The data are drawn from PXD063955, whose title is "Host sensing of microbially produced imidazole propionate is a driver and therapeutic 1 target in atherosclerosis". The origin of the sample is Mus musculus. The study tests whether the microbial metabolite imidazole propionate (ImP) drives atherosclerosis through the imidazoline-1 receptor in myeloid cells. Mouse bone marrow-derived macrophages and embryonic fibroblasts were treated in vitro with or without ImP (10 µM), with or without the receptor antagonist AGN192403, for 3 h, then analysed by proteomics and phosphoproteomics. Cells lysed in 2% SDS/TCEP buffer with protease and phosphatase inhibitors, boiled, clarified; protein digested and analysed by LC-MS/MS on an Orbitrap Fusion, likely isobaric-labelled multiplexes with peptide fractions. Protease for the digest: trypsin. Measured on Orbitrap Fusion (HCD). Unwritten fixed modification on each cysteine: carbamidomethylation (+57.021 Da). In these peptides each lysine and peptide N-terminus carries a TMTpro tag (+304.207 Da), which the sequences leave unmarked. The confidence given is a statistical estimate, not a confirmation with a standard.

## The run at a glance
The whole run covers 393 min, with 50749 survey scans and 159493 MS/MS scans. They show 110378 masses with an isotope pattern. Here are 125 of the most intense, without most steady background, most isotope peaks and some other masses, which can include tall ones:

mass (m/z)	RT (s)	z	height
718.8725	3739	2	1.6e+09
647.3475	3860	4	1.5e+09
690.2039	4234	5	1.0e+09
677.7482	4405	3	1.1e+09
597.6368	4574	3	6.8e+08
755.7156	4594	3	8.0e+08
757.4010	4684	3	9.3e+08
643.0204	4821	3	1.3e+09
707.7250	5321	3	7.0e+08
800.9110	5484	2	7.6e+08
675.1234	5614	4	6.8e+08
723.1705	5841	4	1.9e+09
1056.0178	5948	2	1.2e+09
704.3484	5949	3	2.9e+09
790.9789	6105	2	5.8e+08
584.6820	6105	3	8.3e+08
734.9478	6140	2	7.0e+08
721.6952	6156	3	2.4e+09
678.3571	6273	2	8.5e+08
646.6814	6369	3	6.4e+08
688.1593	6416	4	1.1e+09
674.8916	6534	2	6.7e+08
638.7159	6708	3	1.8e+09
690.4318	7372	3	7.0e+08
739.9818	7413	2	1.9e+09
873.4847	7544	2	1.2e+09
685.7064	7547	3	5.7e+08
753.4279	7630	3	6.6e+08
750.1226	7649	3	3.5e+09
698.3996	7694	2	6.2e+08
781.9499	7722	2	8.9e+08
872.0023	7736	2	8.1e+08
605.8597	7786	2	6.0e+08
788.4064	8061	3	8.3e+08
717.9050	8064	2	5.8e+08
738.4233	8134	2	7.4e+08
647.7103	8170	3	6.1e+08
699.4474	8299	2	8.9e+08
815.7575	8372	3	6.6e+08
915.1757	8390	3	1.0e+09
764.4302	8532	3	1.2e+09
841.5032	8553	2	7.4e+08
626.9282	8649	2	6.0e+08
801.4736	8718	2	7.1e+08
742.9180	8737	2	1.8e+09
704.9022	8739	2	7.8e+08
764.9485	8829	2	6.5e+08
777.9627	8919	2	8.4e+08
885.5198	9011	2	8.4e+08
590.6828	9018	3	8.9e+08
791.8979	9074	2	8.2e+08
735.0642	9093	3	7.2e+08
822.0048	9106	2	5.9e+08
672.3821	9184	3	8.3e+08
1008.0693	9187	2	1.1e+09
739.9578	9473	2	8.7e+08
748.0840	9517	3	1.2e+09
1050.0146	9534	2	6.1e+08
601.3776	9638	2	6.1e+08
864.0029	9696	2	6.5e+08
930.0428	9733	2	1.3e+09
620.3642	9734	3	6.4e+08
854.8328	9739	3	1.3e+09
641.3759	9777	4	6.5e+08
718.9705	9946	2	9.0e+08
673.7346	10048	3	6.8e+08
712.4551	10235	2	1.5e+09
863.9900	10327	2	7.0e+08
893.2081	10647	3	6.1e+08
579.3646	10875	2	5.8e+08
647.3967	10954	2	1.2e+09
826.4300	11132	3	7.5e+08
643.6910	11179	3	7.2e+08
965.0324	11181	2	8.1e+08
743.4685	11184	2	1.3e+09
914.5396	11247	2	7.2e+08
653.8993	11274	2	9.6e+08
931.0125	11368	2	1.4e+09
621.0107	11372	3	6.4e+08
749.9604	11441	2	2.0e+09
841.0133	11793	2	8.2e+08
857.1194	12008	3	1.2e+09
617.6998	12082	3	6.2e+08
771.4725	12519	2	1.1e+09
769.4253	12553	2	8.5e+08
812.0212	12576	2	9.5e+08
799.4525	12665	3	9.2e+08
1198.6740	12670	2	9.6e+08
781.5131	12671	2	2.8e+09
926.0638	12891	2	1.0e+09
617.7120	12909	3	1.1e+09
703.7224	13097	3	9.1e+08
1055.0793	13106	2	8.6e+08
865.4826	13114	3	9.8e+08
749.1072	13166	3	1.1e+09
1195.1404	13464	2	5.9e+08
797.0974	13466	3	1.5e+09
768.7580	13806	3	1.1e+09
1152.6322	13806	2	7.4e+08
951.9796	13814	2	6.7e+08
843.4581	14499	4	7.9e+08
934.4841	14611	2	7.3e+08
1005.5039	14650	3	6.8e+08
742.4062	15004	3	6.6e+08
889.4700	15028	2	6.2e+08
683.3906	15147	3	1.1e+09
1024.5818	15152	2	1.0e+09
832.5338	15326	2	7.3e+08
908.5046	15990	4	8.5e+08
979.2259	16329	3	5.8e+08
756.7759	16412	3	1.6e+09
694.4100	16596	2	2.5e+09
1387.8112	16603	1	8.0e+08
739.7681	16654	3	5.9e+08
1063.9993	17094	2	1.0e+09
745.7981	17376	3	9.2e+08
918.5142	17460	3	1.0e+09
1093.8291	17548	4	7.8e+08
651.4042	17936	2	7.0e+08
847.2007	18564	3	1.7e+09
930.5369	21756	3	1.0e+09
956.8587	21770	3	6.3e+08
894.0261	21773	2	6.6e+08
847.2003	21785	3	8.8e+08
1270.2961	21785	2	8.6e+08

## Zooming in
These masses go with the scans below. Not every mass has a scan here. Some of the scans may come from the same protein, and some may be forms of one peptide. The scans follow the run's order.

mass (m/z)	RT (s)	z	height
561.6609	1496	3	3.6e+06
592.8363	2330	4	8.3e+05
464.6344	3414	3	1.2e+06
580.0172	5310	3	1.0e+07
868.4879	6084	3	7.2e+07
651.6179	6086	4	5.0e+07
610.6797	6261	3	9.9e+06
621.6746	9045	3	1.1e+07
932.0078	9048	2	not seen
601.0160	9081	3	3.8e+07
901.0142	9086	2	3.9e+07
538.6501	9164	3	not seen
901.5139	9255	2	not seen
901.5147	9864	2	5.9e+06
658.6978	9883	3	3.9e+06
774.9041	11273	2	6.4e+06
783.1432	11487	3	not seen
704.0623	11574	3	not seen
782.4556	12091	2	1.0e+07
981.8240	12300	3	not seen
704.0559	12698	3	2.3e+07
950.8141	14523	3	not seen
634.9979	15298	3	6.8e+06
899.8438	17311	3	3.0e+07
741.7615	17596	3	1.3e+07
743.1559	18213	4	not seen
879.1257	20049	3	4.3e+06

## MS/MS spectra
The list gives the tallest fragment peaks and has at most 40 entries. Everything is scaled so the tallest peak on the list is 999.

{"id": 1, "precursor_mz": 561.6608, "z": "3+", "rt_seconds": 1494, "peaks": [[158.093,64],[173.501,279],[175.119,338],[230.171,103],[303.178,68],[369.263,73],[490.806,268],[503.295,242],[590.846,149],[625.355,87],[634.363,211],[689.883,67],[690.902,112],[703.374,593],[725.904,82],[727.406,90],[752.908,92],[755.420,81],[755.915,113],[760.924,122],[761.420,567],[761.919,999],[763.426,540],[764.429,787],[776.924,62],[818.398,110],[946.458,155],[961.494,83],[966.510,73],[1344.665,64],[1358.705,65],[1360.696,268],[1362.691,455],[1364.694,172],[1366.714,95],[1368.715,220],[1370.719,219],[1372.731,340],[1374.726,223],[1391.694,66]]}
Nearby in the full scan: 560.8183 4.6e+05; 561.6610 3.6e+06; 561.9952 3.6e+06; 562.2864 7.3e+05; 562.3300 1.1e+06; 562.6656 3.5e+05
Peak annotations: 175.12 -> y1 +R; 303.18 -> y2 +Q; 503.30 -> y4 +SL; 703.37 -> y6 +AE; 818.40 -> y7 +D; 946.46 -> y8 +Q; 369.26 -> b1++ +K; 490.81 -> b3++ +QD; 590.85 -> b5++ +AE; 634.36 -> b6++ +S; 690.90 -> b7++ +L; 158.09 -> y1-NH3; 625.36 -> b6-H2O++
Potential peptides:
- KQDAESLQR (near certain)
Protein: Farnesyl pyrophosphate synthase (Fdps, Q920E5)

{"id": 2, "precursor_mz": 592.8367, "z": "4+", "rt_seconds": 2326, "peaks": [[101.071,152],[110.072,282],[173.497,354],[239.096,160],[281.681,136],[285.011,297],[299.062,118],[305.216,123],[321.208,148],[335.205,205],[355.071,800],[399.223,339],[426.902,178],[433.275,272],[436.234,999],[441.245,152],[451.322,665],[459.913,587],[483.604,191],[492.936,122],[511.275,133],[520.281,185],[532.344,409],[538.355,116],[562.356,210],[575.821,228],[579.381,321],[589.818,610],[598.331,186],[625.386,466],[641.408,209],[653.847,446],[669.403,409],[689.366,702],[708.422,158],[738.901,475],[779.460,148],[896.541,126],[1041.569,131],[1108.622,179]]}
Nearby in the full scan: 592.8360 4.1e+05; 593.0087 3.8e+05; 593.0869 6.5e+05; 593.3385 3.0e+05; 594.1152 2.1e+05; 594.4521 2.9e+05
Peak annotations: 451.32 -> y1 +K; 579.38 -> y2 +Q; 708.42 -> y3 +E; 779.46 -> y4 +A; 433.28 -> b1 +Q; 1041.57 -> b6; 589.82 -> b7++ +H; 653.85 -> b8++ +Q; 436.23 -> b8+++; 689.37 -> b9++ +A; 459.91 -> b9+++; 738.90 -> b10++ +V; 492.94 -> b10+++; 562.36 -> y2-NH3; 281.68 -> y2-NH3++; 101.07 -> immonium Q; 110.07 -> immonium H; 305.22 -> whole tag
Potential peptides:
- QLQHTEHQAVLAEQK (near certain)
Protein: ATP-binding cassette sub-family C member 5 (Abcc5, Q9R1X5)
Probable co-eluting peptide: QVHPDTGISSK (3+), giving 532.34 -> b2; 538.36 -> y2; 625.39 -> y3; 669.40 -> b3; 896.54 -> y6; 1108.62 -> y8

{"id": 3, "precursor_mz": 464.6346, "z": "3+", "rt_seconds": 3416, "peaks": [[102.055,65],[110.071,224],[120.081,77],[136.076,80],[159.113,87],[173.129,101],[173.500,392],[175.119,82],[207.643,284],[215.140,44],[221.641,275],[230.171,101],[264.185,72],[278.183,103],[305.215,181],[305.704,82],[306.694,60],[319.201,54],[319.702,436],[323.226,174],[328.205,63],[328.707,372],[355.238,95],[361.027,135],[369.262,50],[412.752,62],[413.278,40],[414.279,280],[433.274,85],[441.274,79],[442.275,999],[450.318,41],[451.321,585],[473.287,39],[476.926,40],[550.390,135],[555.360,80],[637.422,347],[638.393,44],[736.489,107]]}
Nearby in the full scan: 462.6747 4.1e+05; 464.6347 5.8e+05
Peak annotations: 451.32 -> y1 +K; 550.39 -> y2 +V; 637.42 -> y3 +S; 736.49 -> y4 +V; 442.28 -> b1 +H; 221.64 -> b1++; 555.36 -> b2 +I; 278.18 -> b2++; 328.71 -> b3++ +T; 638.39 -> b3-H2O; 319.70 -> b3-H2O++; 412.75 -> b5-H2O++; 414.28 -> a1; 215.14 -> int(IT); 110.07 -> immonium H; 305.22 -> whole tag
Potential peptides:
- HITVSVK (near certain)
Protein: Nuclear factor 1 B-type (Nfib, P97863)

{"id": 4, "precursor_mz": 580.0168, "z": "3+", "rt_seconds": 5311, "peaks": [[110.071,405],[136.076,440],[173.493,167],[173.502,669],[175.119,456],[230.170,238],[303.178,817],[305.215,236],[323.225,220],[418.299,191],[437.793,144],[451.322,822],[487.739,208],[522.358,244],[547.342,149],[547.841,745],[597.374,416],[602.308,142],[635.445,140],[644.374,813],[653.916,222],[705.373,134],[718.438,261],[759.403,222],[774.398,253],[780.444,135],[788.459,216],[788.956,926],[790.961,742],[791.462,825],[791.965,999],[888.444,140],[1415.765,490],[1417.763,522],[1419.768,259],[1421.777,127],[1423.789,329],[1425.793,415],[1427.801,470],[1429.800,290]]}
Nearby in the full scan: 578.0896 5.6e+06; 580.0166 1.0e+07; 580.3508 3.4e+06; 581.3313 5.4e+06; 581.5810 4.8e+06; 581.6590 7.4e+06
Peak annotations: 175.12 -> y1 +R; 303.18 -> y2 +Q; 644.37 -> y5 +VLE; 759.40 -> y6 +D; 888.44 -> y7 +E; 418.30 -> b1 +L; 547.84 -> b4++ +KED; 597.37 -> b5++ +V; 653.92 -> b6++ +L; 718.44 -> b7++ +E; 305.22 -> whole tag
Potential peptides:
- LKEDVLEQR (near certain)
Protein: U3 small nucleolar RNA-interacting protein 2 (Rrp9, Q91WM3)

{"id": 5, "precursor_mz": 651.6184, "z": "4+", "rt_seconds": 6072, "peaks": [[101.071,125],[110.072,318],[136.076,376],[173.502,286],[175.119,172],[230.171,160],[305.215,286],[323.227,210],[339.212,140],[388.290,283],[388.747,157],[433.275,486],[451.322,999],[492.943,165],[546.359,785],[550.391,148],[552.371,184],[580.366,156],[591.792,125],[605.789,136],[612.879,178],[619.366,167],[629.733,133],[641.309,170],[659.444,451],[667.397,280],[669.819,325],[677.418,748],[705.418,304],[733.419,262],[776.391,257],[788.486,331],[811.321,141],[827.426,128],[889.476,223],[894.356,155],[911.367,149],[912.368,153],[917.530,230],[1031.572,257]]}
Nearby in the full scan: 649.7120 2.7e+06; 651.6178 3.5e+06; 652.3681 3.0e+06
Peak annotations: 451.32 -> y1 +K; 580.37 -> y2 +E; 677.42 -> y3 +P; 339.21 -> y3++; 612.88 -> y5++ +KD; 705.42 -> y7++ +GQ; 433.28 -> b1 +Q; 546.36 -> b2 +I; 659.44 -> b3 +L; 788.49 -> b4 +E; 917.53 -> b5 +E; 1031.57 -> b6 +N; 733.42 -> int(GQKD); 101.07 -> immonium Q; 136.08 -> immonium Y; 305.22 -> whole tag
Potential peptides:
- QILEENYGQKDPEK (near certain)
Protein: Farnesyl pyrophosphate synthase (Fdps, Q920E5)

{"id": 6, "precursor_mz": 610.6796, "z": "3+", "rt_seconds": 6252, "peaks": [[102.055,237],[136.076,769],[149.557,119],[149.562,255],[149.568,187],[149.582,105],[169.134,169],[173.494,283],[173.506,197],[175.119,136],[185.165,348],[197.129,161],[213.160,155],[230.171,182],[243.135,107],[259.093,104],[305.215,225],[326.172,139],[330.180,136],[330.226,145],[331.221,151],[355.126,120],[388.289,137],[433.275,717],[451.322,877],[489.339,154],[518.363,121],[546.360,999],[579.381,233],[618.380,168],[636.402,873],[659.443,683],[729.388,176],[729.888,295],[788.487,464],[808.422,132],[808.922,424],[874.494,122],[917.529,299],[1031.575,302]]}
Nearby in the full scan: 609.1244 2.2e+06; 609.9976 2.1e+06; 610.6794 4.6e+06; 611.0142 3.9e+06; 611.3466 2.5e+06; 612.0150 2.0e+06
Against scan 5, this peptide measures about 773.43 Da lighter. The peaks in common include that scan's b1, b2, b3, b4, b5, b6 and y1.
Peak annotations: 451.32 -> y1 +K; 579.38 -> y2 +Q; 636.40 -> y3 +G; 433.28 -> b1 +Q; 546.36 -> b2 +I; 659.44 -> b3 +L; 788.49 -> b4 +E; 917.53 -> b5 +E; 1031.58 -> b6 +N; 518.36 -> a2; 243.14 -> int(LE); 259.09 -> int(EE); 102.06 -> immonium E; 136.08 -> immonium Y; 305.22 -> whole tag
Potential peptides:
- QILEENYGQK (near certain)
Protein: Farnesyl pyrophosphate synthase (Fdps, Q920E5)

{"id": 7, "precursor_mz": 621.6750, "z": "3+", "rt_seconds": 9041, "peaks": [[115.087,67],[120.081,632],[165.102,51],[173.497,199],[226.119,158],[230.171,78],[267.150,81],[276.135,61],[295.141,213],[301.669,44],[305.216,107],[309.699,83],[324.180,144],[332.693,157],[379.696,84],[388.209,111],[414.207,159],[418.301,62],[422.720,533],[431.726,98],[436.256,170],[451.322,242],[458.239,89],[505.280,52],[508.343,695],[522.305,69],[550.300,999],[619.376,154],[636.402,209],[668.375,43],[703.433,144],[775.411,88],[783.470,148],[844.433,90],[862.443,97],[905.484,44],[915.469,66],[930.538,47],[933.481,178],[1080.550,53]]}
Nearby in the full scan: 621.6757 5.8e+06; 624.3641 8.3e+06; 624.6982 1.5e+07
Peak annotations: 451.32 -> y1 +K; 508.34 -> y2 +G; 636.40 -> y3 +Q; 783.47 -> y4 +F; 930.54 -> y5 +F; 436.26 -> b1 +M; 550.30 -> b2 +N; 775.41 -> b4 +PQ; 862.44 -> b5 +S; 933.48 -> b6 +A; 1080.55 -> b7 +F; 619.38 -> y3-NH3; 844.43 -> b5-H2O; 915.47 -> b6-H2O; 522.31 -> a2; 905.48 -> a6; 226.12 -> int(PQ); 276.14 -> int(FQ); 120.08 -> immonium F; 305.22 -> whole tag
Potential peptides:
- MNPQSAFFQGK (near certain)
Protein: Sterol carrier protein 2 (Scp2, P32020)

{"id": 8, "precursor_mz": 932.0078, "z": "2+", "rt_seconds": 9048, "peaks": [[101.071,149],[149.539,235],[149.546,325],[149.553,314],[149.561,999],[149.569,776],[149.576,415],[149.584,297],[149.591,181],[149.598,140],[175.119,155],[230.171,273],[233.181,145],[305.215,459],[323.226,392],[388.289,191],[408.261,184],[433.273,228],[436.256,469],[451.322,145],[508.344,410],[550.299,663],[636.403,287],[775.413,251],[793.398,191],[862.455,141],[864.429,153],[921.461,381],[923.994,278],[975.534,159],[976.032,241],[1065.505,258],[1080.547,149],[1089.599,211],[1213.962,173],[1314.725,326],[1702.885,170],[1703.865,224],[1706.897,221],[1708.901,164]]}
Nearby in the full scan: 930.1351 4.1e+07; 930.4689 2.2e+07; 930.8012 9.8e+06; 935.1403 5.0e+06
The same neutral mass as scan 7, at another charge and at about the same time. The peaks in common include that scan's b1, b2, b4, b7, y1, y2 and y3.
Peak annotations: 451.32 -> y1 +K; 508.34 -> y2 +G; 636.40 -> y3 +Q; 436.26 -> b1 +M; 550.30 -> b2 +N; 775.41 -> b4 +PQ; 1080.55 -> b7 +SAF; 408.26 -> a1; 101.07 -> immonium Q; 305.22 -> whole tag
Potential peptides:
- MNPQSAFFQGK (near certain)
Protein: Sterol carrier protein 2 (Scp2, P32020)

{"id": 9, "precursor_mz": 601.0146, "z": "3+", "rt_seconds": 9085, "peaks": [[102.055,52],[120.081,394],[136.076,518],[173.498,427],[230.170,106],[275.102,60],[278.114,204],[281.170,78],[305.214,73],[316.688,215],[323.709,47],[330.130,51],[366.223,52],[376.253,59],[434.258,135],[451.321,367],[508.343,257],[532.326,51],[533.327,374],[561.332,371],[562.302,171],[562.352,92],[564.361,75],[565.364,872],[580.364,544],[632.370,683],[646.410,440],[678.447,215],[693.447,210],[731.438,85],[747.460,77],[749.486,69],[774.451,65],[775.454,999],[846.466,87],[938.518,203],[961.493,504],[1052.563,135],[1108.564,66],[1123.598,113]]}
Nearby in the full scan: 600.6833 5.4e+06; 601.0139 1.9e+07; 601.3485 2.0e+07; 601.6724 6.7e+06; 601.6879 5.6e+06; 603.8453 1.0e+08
Peak annotations: 451.32 -> y1 +K; 508.34 -> y2 +G; 565.36 -> y3 +G; 678.45 -> y4 +L; 749.49 -> y5 +A; 434.26 -> b1 +E; 533.33 -> b2 +V; 646.41 -> b3 +L; 775.45 -> b4 +E; 938.52 -> b5 +Y; 1052.56 -> b6 +N; 1123.60 -> b7 +A; 747.46 -> a4; 278.11 -> int(YN); 102.06 -> immonium E; 136.08 -> immonium Y; 305.21 -> whole tag
Potential peptides:
- EVLEYNALGGK (near certain)
Protein: Farnesyl pyrophosphate synthase (Fdps, Q920E5)

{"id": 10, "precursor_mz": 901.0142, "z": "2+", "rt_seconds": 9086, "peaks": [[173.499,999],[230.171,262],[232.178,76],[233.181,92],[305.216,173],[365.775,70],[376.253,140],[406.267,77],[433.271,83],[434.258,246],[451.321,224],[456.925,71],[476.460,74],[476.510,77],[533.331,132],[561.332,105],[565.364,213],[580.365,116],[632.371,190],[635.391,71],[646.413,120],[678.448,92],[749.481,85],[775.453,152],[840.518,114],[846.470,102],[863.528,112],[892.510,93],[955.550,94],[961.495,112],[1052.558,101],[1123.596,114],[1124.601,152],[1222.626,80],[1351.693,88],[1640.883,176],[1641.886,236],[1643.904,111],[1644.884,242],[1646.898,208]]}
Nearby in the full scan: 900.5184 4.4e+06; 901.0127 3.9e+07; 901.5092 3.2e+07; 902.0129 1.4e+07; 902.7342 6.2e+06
The same neutral mass as scan 9, at another charge and at about the same time. The peaks in common include that scan's b3, b4, b6, b7, y1, y3, y4 and y5.
Peak annotations: 451.32 -> y1 +K; 565.36 -> y3 +GG; 678.45 -> y4 +L; 749.48 -> y5 +A; 863.53 -> y6 +N; 434.26 -> b1 +E; 533.33 -> b2 +V; 646.41 -> b3 +L; 775.45 -> b4 +E; 1052.56 -> b6 +YN; 1123.60 -> b7 +A; 406.27 -> a1; 892.51 -> precursor-NH3++; 305.22 -> whole tag; 1124.60 -> b7 isotope
Potential peptides:
- EVLEYNALGGK (very likely)
Protein: Farnesyl pyrophosphate synthase (Fdps, Q920E5)

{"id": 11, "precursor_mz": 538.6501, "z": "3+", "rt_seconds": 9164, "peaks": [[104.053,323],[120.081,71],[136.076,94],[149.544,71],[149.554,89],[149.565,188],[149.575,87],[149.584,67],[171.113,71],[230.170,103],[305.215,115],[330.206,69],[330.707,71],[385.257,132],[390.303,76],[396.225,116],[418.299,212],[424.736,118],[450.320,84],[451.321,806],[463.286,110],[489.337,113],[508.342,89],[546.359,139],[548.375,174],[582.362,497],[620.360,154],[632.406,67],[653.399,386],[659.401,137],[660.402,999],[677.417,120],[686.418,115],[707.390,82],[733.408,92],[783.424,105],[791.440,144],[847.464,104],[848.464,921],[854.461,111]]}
Peak annotations: 451.32 -> y1 +K; 582.36 -> y2 +M; 653.40 -> y3 +A; 418.30 -> b1 +I; 489.34 -> b2 +A; 546.36 -> b3 +G; 660.40 -> b4 +N; 791.44 -> b5 +M; 848.46 -> b6 +G; 390.30 -> a1; 632.41 -> a4; 171.11 -> int(GL); 104.05 -> immonium M; 305.22 -> whole tag
Potential peptides:
- IAGNMGLAMK (near certain)
Protein: Sterol carrier protein 2 (Scp2, P32020)

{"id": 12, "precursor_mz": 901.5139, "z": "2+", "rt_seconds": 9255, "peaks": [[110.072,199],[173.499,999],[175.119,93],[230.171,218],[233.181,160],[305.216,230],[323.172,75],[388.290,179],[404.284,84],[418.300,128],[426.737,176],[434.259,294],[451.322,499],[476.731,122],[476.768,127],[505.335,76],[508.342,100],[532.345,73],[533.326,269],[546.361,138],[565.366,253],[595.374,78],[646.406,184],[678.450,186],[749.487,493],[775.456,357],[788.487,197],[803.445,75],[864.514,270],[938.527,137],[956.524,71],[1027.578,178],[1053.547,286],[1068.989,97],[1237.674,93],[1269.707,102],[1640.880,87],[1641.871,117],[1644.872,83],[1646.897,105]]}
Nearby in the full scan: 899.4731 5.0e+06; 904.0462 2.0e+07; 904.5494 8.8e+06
Relative to scan 9, the neutral mass is about 0.99 Da heavier. Recurring here: that scan's b3, b4, b5, y1, y2, y3, y4 and y5. Shifted by that mass: scan 9's b6 to 1053.55.
Peak annotations: 451.32 -> y1 +K; 508.34 -> y2 +G; 565.37 -> y3 +G; 678.45 -> y4 +L; 749.49 -> y5 +A; 864.51 -> y6 +N(deam); 1027.58 -> y7 +Y; 1269.71 -> y9 +LE; 434.26 -> b1 +E; 533.33 -> b2 +V; 646.41 -> b3 +L; 775.46 -> b4 +E; 938.53 -> b5 +Y; 1053.55 -> b6 +N(deam); 1237.67 -> b8 +AL; 505.34 -> a2; 305.22 -> whole tag
Potential peptides:
- EVLEYN(deam)ALGGK (near certain)
Protein: Farnesyl pyrophosphate synthase (Fdps, Q920E5)

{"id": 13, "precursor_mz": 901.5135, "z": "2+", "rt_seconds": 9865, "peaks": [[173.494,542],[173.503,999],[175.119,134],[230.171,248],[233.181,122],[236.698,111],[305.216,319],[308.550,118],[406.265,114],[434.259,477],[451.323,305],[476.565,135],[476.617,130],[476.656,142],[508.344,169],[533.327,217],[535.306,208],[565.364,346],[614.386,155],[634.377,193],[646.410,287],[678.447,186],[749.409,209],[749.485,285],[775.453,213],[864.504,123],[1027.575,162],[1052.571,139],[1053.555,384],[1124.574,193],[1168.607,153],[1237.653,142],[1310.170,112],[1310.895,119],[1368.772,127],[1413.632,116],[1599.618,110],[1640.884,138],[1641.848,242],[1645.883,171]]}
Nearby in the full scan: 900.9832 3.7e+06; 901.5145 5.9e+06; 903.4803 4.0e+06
Same precursor as scan 12, but 10 min later. Shared peaks include that scan's b8, y1, y2, y3, y4, y5, y6 and y7.
Peak annotations: 451.32 -> y1 +K; 508.34 -> y2 +G; 565.36 -> y3 +G; 678.45 -> y4 +L; 749.49 -> y5 +A; 864.50 -> y6 +N(deam); 1027.58 -> y7 +Y; 1368.77 -> y10 +VLE; 434.26 -> b1 +E; 533.33 -> b2 +V; 646.41 -> b3 +L; 775.45 -> b4 +E; 1053.56 -> b6 +YN(deam); 1124.57 -> b7 +A; 1237.65 -> b8 +L; 406.27 -> a1; 305.22 -> whole tag
Potential peptides:
- EVLEYN(deam)ALGGK (near certain)
Protein: Farnesyl pyrophosphate synthase (Fdps, Q920E5)

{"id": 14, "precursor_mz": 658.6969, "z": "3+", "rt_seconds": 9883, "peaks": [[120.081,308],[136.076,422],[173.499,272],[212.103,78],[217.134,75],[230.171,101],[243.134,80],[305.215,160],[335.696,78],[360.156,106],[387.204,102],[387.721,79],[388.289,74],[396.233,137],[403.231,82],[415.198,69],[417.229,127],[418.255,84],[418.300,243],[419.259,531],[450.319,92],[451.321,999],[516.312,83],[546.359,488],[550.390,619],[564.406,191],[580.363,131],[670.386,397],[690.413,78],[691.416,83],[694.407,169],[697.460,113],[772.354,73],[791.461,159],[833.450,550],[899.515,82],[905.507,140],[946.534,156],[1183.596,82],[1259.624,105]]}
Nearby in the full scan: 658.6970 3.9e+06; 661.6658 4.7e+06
Peak annotations: 451.32 -> y1 +K; 550.39 -> y2 +V; 697.46 -> y3 +F; 899.52 -> y5 +DS; 419.26 -> b1 +N; 516.31 -> b2 +P; 670.39 -> b4 +PG; 833.45 -> b5 +Y; 946.53 -> b6 +L; 1259.62 -> b9-H2O; 243.13 -> int(LE); 415.20 -> int(PPGY); 120.08 -> immonium F; 136.08 -> immonium Y; 305.22 -> whole tag
Potential peptides:
- NPPGYLEDSFVK (near certain)
Protein: Nuclear factor 1 B-type (Nfib, P97863)

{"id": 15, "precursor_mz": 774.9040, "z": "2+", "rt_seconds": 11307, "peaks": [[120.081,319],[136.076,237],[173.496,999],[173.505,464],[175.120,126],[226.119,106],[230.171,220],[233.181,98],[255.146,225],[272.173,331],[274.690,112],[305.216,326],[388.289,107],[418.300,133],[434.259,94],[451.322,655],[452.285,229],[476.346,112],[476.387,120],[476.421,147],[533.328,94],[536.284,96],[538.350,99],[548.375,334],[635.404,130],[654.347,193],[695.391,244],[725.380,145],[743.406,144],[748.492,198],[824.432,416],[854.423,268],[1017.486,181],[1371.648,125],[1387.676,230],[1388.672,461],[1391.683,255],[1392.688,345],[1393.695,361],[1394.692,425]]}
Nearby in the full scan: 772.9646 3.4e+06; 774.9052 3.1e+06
Peak annotations: 175.12 -> y1 +R; 272.17 -> y2 +P; 695.39 -> y5 +YFI; 824.43 -> y6 +E; 452.29 -> b1 +F; 725.38 -> b4 +SAD; 854.42 -> b5 +E; 1017.49 -> b6 +Y; 255.15 -> y2-NH3; 120.08 -> immonium F; 136.08 -> immonium Y; 305.22 -> whole tag
Potential peptides:
- FSADEYFIPR (near certain)
Protein: Protein archease (Zbtb8os, Q505B7)

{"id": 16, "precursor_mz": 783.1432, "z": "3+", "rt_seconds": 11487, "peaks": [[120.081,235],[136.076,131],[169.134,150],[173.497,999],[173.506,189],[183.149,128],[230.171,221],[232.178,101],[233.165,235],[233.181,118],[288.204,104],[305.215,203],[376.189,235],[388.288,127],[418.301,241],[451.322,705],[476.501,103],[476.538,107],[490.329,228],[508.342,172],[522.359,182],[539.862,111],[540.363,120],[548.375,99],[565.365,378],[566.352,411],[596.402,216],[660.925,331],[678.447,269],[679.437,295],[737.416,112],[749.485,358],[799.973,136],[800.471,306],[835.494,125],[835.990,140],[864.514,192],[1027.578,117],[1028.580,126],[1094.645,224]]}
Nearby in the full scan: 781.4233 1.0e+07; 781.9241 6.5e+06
Against scan 12, this peptide measures about 545.39 Da heavier. Shared peaks include scan 12's y1, y2, y3, y4, y5, y6 and y7.
Peak annotations: 451.32 -> y1 +K; 508.34 -> y2 +G; 565.37 -> y3 +G; 678.45 -> y4 +L; 749.49 -> y5 +A; 864.51 -> y6 +N(deam); 1027.58 -> y7 +Y; 418.30 -> b1 +L; 490.33 -> b3++ +KE; 539.86 -> b4++ +V; 596.40 -> b5++ +L; 660.93 -> b6++ +E; 799.97 -> b8++ +YN(deam); 835.49 -> b9++ +A; 136.08 -> immonium Y; 305.22 -> whole tag; 540.36 -> b4++ isotope; 835.99 -> b9++ isotope; 1028.58 -> y7 isotope
Potential peptides:
- LKEVLEYN(deam)ALGGK (near certain)
Protein: Farnesyl pyrophosphate synthase (Fdps, Q920E5)

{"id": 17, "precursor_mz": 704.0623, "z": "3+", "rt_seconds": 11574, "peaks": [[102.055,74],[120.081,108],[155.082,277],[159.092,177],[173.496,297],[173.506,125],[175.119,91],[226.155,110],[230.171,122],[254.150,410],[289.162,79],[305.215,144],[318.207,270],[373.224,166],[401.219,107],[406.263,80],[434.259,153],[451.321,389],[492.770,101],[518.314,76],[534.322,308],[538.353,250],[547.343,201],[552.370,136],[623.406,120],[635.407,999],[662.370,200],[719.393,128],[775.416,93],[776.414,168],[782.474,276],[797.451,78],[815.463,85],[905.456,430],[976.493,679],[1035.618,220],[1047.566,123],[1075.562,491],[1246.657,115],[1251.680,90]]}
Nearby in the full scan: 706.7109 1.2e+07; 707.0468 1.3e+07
Peak annotations: 451.32 -> y1 +K; 538.35 -> y2 +S; 635.41 -> y3 +P; 318.21 -> y3++; 782.47 -> y4 +F; 1035.62 -> y7 +PGV; 518.31 -> y7++; 434.26 -> b1 +E; 547.34 -> b2 +L; 662.37 -> b3 +N(deam); 719.39 -> b4 +G; 776.41 -> b5 +G; 905.46 -> b6 +E; 976.49 -> b7 +A; 1075.56 -> b8 +V; 406.26 -> a1; 1047.57 -> a8; 155.08 -> int(PG); 254.15 -> int(VPG); 401.22 -> int(PGVF); 102.06 -> immonium E; 120.08 -> immonium F; 305.22 -> whole tag
Potential peptides:
- ELN(deam)GGEAVPGVFPSK (near certain)
Protein: RNA polymerase II subunit A C-terminal domain phosphatase (Ctdp1, Q7TSG2)

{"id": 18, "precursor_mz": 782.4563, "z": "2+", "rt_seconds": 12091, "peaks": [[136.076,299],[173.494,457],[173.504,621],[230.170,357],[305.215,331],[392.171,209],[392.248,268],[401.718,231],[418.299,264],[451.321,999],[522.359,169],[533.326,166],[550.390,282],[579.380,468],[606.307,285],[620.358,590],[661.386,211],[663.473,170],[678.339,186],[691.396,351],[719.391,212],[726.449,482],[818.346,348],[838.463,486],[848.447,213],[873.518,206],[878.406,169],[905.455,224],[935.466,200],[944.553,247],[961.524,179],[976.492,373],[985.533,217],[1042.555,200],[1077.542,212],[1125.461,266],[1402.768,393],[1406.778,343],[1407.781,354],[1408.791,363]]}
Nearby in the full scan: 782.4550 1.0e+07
Peak annotations: 451.32 -> y1 +K; 522.36 -> y2 +A; 579.38 -> y3 +G; 726.45 -> y4 +F; 873.52 -> y5 +F; 944.55 -> y6 +A; 392.25 -> b1 +S; 620.36 -> b3 +ID; 691.40 -> b4 +A; 838.46 -> b5 +F; 985.53 -> b6 +F; 1042.56 -> b7 +G; 305.22 -> whole tag
Potential peptides:
- SIDAFFGAK (near certain)
Protein: Ribonuclease H2 subunit B (Rnaseh2b, Q80ZV0)

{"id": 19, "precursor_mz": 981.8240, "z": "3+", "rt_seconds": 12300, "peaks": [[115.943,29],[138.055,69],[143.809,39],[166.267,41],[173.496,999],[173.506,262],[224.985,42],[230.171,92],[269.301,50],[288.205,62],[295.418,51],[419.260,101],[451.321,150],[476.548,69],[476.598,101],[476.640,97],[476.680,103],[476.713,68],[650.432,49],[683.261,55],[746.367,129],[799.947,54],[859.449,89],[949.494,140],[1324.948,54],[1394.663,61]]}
Peak annotations: -
Potential peptides: no reliable match

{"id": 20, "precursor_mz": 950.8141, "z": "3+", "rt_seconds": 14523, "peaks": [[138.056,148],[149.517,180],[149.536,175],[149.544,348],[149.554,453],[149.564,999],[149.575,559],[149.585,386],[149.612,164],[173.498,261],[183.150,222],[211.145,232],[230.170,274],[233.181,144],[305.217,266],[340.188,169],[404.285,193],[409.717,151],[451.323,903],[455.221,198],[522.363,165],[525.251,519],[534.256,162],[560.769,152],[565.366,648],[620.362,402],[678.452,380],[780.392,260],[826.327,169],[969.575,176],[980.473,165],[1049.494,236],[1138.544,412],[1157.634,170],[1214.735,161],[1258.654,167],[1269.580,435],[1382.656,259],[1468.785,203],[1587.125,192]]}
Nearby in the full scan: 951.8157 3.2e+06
Peak annotations: 451.32 -> y1 +K; 565.37 -> y2 +N; 678.45 -> y3 +L; 969.58 -> y5 +QY; 1258.65 -> y7 +EC; 1468.79 -> y9 +PL; 404.29 -> b1 +V; 620.36 -> b3 +SE; 780.39 -> b4 +C; 980.47 -> b6 +EA; 1138.54 -> b8 +SA; 1269.58 -> b9 +M; 1049.49 -> b7-H2O; 183.15 -> int(LP-CO); 211.15 -> int(LP); 340.19 -> int(PLE); 305.22 -> whole tag
Potential peptides:
- VSECEASAMLPLECQYLNK (near certain)
Protein: Negative elongation factor A (Nelfa, Q8BG30)

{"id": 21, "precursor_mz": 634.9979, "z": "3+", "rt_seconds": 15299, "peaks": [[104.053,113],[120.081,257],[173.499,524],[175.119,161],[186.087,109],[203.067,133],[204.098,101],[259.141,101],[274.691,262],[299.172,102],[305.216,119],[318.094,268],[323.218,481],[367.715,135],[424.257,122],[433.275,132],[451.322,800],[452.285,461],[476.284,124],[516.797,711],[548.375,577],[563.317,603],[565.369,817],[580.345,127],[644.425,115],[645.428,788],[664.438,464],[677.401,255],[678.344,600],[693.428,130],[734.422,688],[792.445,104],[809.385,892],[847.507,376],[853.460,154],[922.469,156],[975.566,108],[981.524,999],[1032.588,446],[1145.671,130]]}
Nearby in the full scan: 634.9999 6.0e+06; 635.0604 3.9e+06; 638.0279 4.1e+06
Peak annotations: 175.12 -> y1 +R; 476.28 -> y4 +SLT; 563.32 -> y5 +S; 678.34 -> y6 +D; 809.39 -> y7 +M; 922.47 -> y8 +I; 452.29 -> b1 +F; 565.37 -> b2 +L; 664.44 -> b3 +V; 981.52 -> b6 +SDD; 259.14 -> y2-NH3; 203.07 -> int(SD); 318.09 -> int(SDD); 104.05 -> immonium M; 120.08 -> immonium F; 305.22 -> whole tag
Potential peptides:
- FLVSDDIMDSSLTR (near certain)
Protein: Farnesyl pyrophosphate synthase (Fdps, Q920E5)

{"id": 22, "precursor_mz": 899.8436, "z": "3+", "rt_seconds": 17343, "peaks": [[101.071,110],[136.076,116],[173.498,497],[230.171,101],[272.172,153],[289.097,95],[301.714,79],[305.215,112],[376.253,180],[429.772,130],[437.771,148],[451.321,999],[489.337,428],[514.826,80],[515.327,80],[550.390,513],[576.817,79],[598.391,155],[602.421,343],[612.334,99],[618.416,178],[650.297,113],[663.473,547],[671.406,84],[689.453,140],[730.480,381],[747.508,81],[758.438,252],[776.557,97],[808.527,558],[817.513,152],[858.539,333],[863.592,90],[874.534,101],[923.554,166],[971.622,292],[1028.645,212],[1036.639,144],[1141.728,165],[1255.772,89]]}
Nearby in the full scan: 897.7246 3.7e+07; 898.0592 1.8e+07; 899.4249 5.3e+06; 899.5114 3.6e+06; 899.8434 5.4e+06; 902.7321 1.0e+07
Peak annotations: -
Potential peptides: none found
Part of the spectrum fits: AILQQLGLNSTCDDSILVK (3+), giving 451.32 -> y1; 489.34 -> b2; 550.39 -> y2; 602.42 -> b3; 663.47 -> y3; 730.48 -> b4; 776.56 -> y4; 858.54 -> b5; 863.59 -> y5; 971.62 -> b6; 1028.65 -> b7; 1141.73 -> b8; 1255.77 -> b9

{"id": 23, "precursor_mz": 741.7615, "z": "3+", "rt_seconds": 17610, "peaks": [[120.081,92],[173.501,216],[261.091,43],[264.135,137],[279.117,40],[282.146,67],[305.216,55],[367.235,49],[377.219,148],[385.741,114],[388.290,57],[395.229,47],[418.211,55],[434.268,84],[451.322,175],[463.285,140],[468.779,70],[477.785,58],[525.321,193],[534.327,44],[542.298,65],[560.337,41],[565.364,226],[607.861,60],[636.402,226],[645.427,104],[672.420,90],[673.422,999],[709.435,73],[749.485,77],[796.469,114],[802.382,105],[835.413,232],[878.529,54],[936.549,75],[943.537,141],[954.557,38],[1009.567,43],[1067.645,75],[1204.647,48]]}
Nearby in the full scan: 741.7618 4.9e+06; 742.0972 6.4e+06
Peak annotations: 451.32 -> y1 +K; 565.36 -> y2 +N; 636.40 -> y3 +A; 749.49 -> y4 +L; 878.53 -> y5 +E; 1009.57 -> y6 +M; 463.29 -> b2 +SA; 560.34 -> b3 +P; 673.42 -> b4 +L; 954.56 -> b7 +PPS; 1067.65 -> b8 +I; 936.55 -> b7-H2O; 645.43 -> a4; 261.09 -> int(ME); 264.14 -> int(PPS-H2O); 279.12 -> int(FM); 282.15 -> int(PPS); 395.23 -> int(LPPS); 542.30 -> int(PPSIF); 120.08 -> immonium F; 305.22 -> whole tag
Potential peptides:
- SAPLPPSIFMELANK (near certain)
Protein: Farnesyl pyrophosphate synthase (Fdps, Q920E5)

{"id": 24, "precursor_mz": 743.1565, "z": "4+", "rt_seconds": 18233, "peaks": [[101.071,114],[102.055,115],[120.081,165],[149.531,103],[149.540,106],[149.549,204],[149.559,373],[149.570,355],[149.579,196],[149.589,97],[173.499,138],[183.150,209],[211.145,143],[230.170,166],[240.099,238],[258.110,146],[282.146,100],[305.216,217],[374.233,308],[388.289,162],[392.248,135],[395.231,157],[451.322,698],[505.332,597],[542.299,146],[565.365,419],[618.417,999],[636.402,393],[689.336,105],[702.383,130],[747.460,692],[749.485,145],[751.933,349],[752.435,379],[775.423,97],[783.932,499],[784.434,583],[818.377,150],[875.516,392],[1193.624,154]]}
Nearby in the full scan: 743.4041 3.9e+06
Against scan 23, this peptide measures about 746.33 Da heavier. Recurring here: scan 23's y1, y2, y3 and y4.
Peak annotations: 451.32 -> y1 +K; 565.37 -> y2 +N; 636.40 -> y3 +A; 749.49 -> y4 +L; 783.93 -> y11++; 392.25 -> b1 +S; 505.33 -> b2 +L; 618.42 -> b3 +I; 747.46 -> b4 +E; 875.52 -> b5 +Q; 1193.62 -> b8 +CSA; 751.93 -> y11-CH4SO++; 775.42 -> y11-NH3++; 183.15 -> int(PL-CO); 211.15 -> int(PL); 240.10 -> int(EQ-H2O); 258.11 -> int(EQ); 282.15 -> int(PPS); 395.23 -> int(LPPS); 542.30 -> int(PPSIF); 689.34 -> int(PPSIFM(ox)); 101.07 -> immonium Q; 102.06 -> immonium E; 120.08 -> immonium F; 305.22 -> whole tag; 752.44 -> y11-CH4SO++ isotope; 784.43 -> y11++ isotope
Potential peptides:
- SLIEQCSAPLPPSIFM(ox)ELANK (near certain)
Protein: Farnesyl pyrophosphate synthase (Fdps, Q920E5)

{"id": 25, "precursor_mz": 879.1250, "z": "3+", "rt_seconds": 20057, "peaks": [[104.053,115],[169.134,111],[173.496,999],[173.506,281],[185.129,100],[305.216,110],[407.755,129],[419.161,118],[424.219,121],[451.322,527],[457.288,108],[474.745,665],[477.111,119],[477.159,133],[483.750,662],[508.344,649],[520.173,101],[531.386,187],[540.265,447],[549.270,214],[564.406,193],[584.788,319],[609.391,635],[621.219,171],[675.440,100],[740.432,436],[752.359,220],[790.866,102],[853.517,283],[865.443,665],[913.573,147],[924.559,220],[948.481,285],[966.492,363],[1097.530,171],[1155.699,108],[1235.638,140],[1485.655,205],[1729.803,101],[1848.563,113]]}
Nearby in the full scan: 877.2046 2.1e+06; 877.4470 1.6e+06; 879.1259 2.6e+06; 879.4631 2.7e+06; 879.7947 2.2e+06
Peak annotations: 451.32 -> y1 +K; 508.34 -> y2 +G; 609.39 -> y3 +T; 740.43 -> y4 +M; 853.52 -> y5 +L; 924.56 -> y6 +A; 752.36 -> b4; 865.44 -> b5 +I; 966.49 -> b6 +T; 1097.53 -> b7 +M; 1485.66 -> b11; 948.48 -> b6-H2O; 185.13 -> int(LA); 419.16 -> int(TMAD); 104.05 -> immonium M; 305.22 -> whole tag
Potential peptides:
- ADCTITMADSDLLALMTGK (near certain)
Protein: Sterol carrier protein 2 (Scp2, P32020)

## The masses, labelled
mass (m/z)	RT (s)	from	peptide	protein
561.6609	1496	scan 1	KQDAESLQR	Fdps
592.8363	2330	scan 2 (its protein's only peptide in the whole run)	QLQHTEHQAVLAEQK	Abcc5 (rests on one peptide)
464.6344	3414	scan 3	HITVSVK	Nfib
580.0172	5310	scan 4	LKEDVLEQR	Rrp9
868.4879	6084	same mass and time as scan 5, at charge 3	QILEENYGQKDPEK	Fdps
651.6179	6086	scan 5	QILEENYGQKDPEK	Fdps
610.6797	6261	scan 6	QILEENYGQK	Fdps
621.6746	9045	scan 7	MNPQSAFFQGK	Scp2
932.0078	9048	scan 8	MNPQSAFFQGK	Scp2
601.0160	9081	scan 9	EVLEYNALGGK	Fdps
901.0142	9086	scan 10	EVLEYNALGGK	Fdps
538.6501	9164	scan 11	IAGNMGLAMK	Scp2
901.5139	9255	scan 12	EVLEYN(deam)ALGGK	Fdps
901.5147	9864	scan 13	EVLEYN(deam)ALGGK	Fdps
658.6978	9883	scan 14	NPPGYLEDSFVK	Nfib
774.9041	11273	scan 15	FSADEYFIPR	Zbtb8os
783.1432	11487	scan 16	LKEVLEYN(deam)ALGGK	Fdps
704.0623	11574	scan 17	ELN(deam)GGEAVPGVFPSK	Ctdp1
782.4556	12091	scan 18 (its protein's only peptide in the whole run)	SIDAFFGAK	Rnaseh2b (rests on one peptide)
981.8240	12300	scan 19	not assigned	-
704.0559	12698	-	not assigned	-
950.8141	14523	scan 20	VSECEASAMLPLECQYLNK	Nelfa
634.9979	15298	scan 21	FLVSDDIMDSSLTR	Fdps
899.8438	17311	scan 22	not assigned	-
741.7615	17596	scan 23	SAPLPPSIFMELANK	Fdps
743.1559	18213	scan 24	SLIEQCSAPLPPSIFM(ox)ELANK	Fdps
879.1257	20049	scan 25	ADCTITMADSDLLALMTGK	Scp2

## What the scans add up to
- Scans 1, 5, 6, 9, 10, 12, 13, 16, 21, 23 and 24: 8 peptides of Farnesyl pyrophosphate synthase (Fdps, Q920E5). These scans cover residues 45-57, 76-84, 99-112, 284-297 and 327-347 of its 353 residues.
- Scans 3 and 14: 2 peptides of Nuclear factor 1 B-type (Nfib, P97863). These scans cover residues 168-174 and 203-214 of its 570 residues.
- Scans 7, 8, 11 and 25: 3 peptides of Sterol carrier protein 2 (Scp2, P32020). These scans cover residues 493-522 and 525-534 of its 547 residues.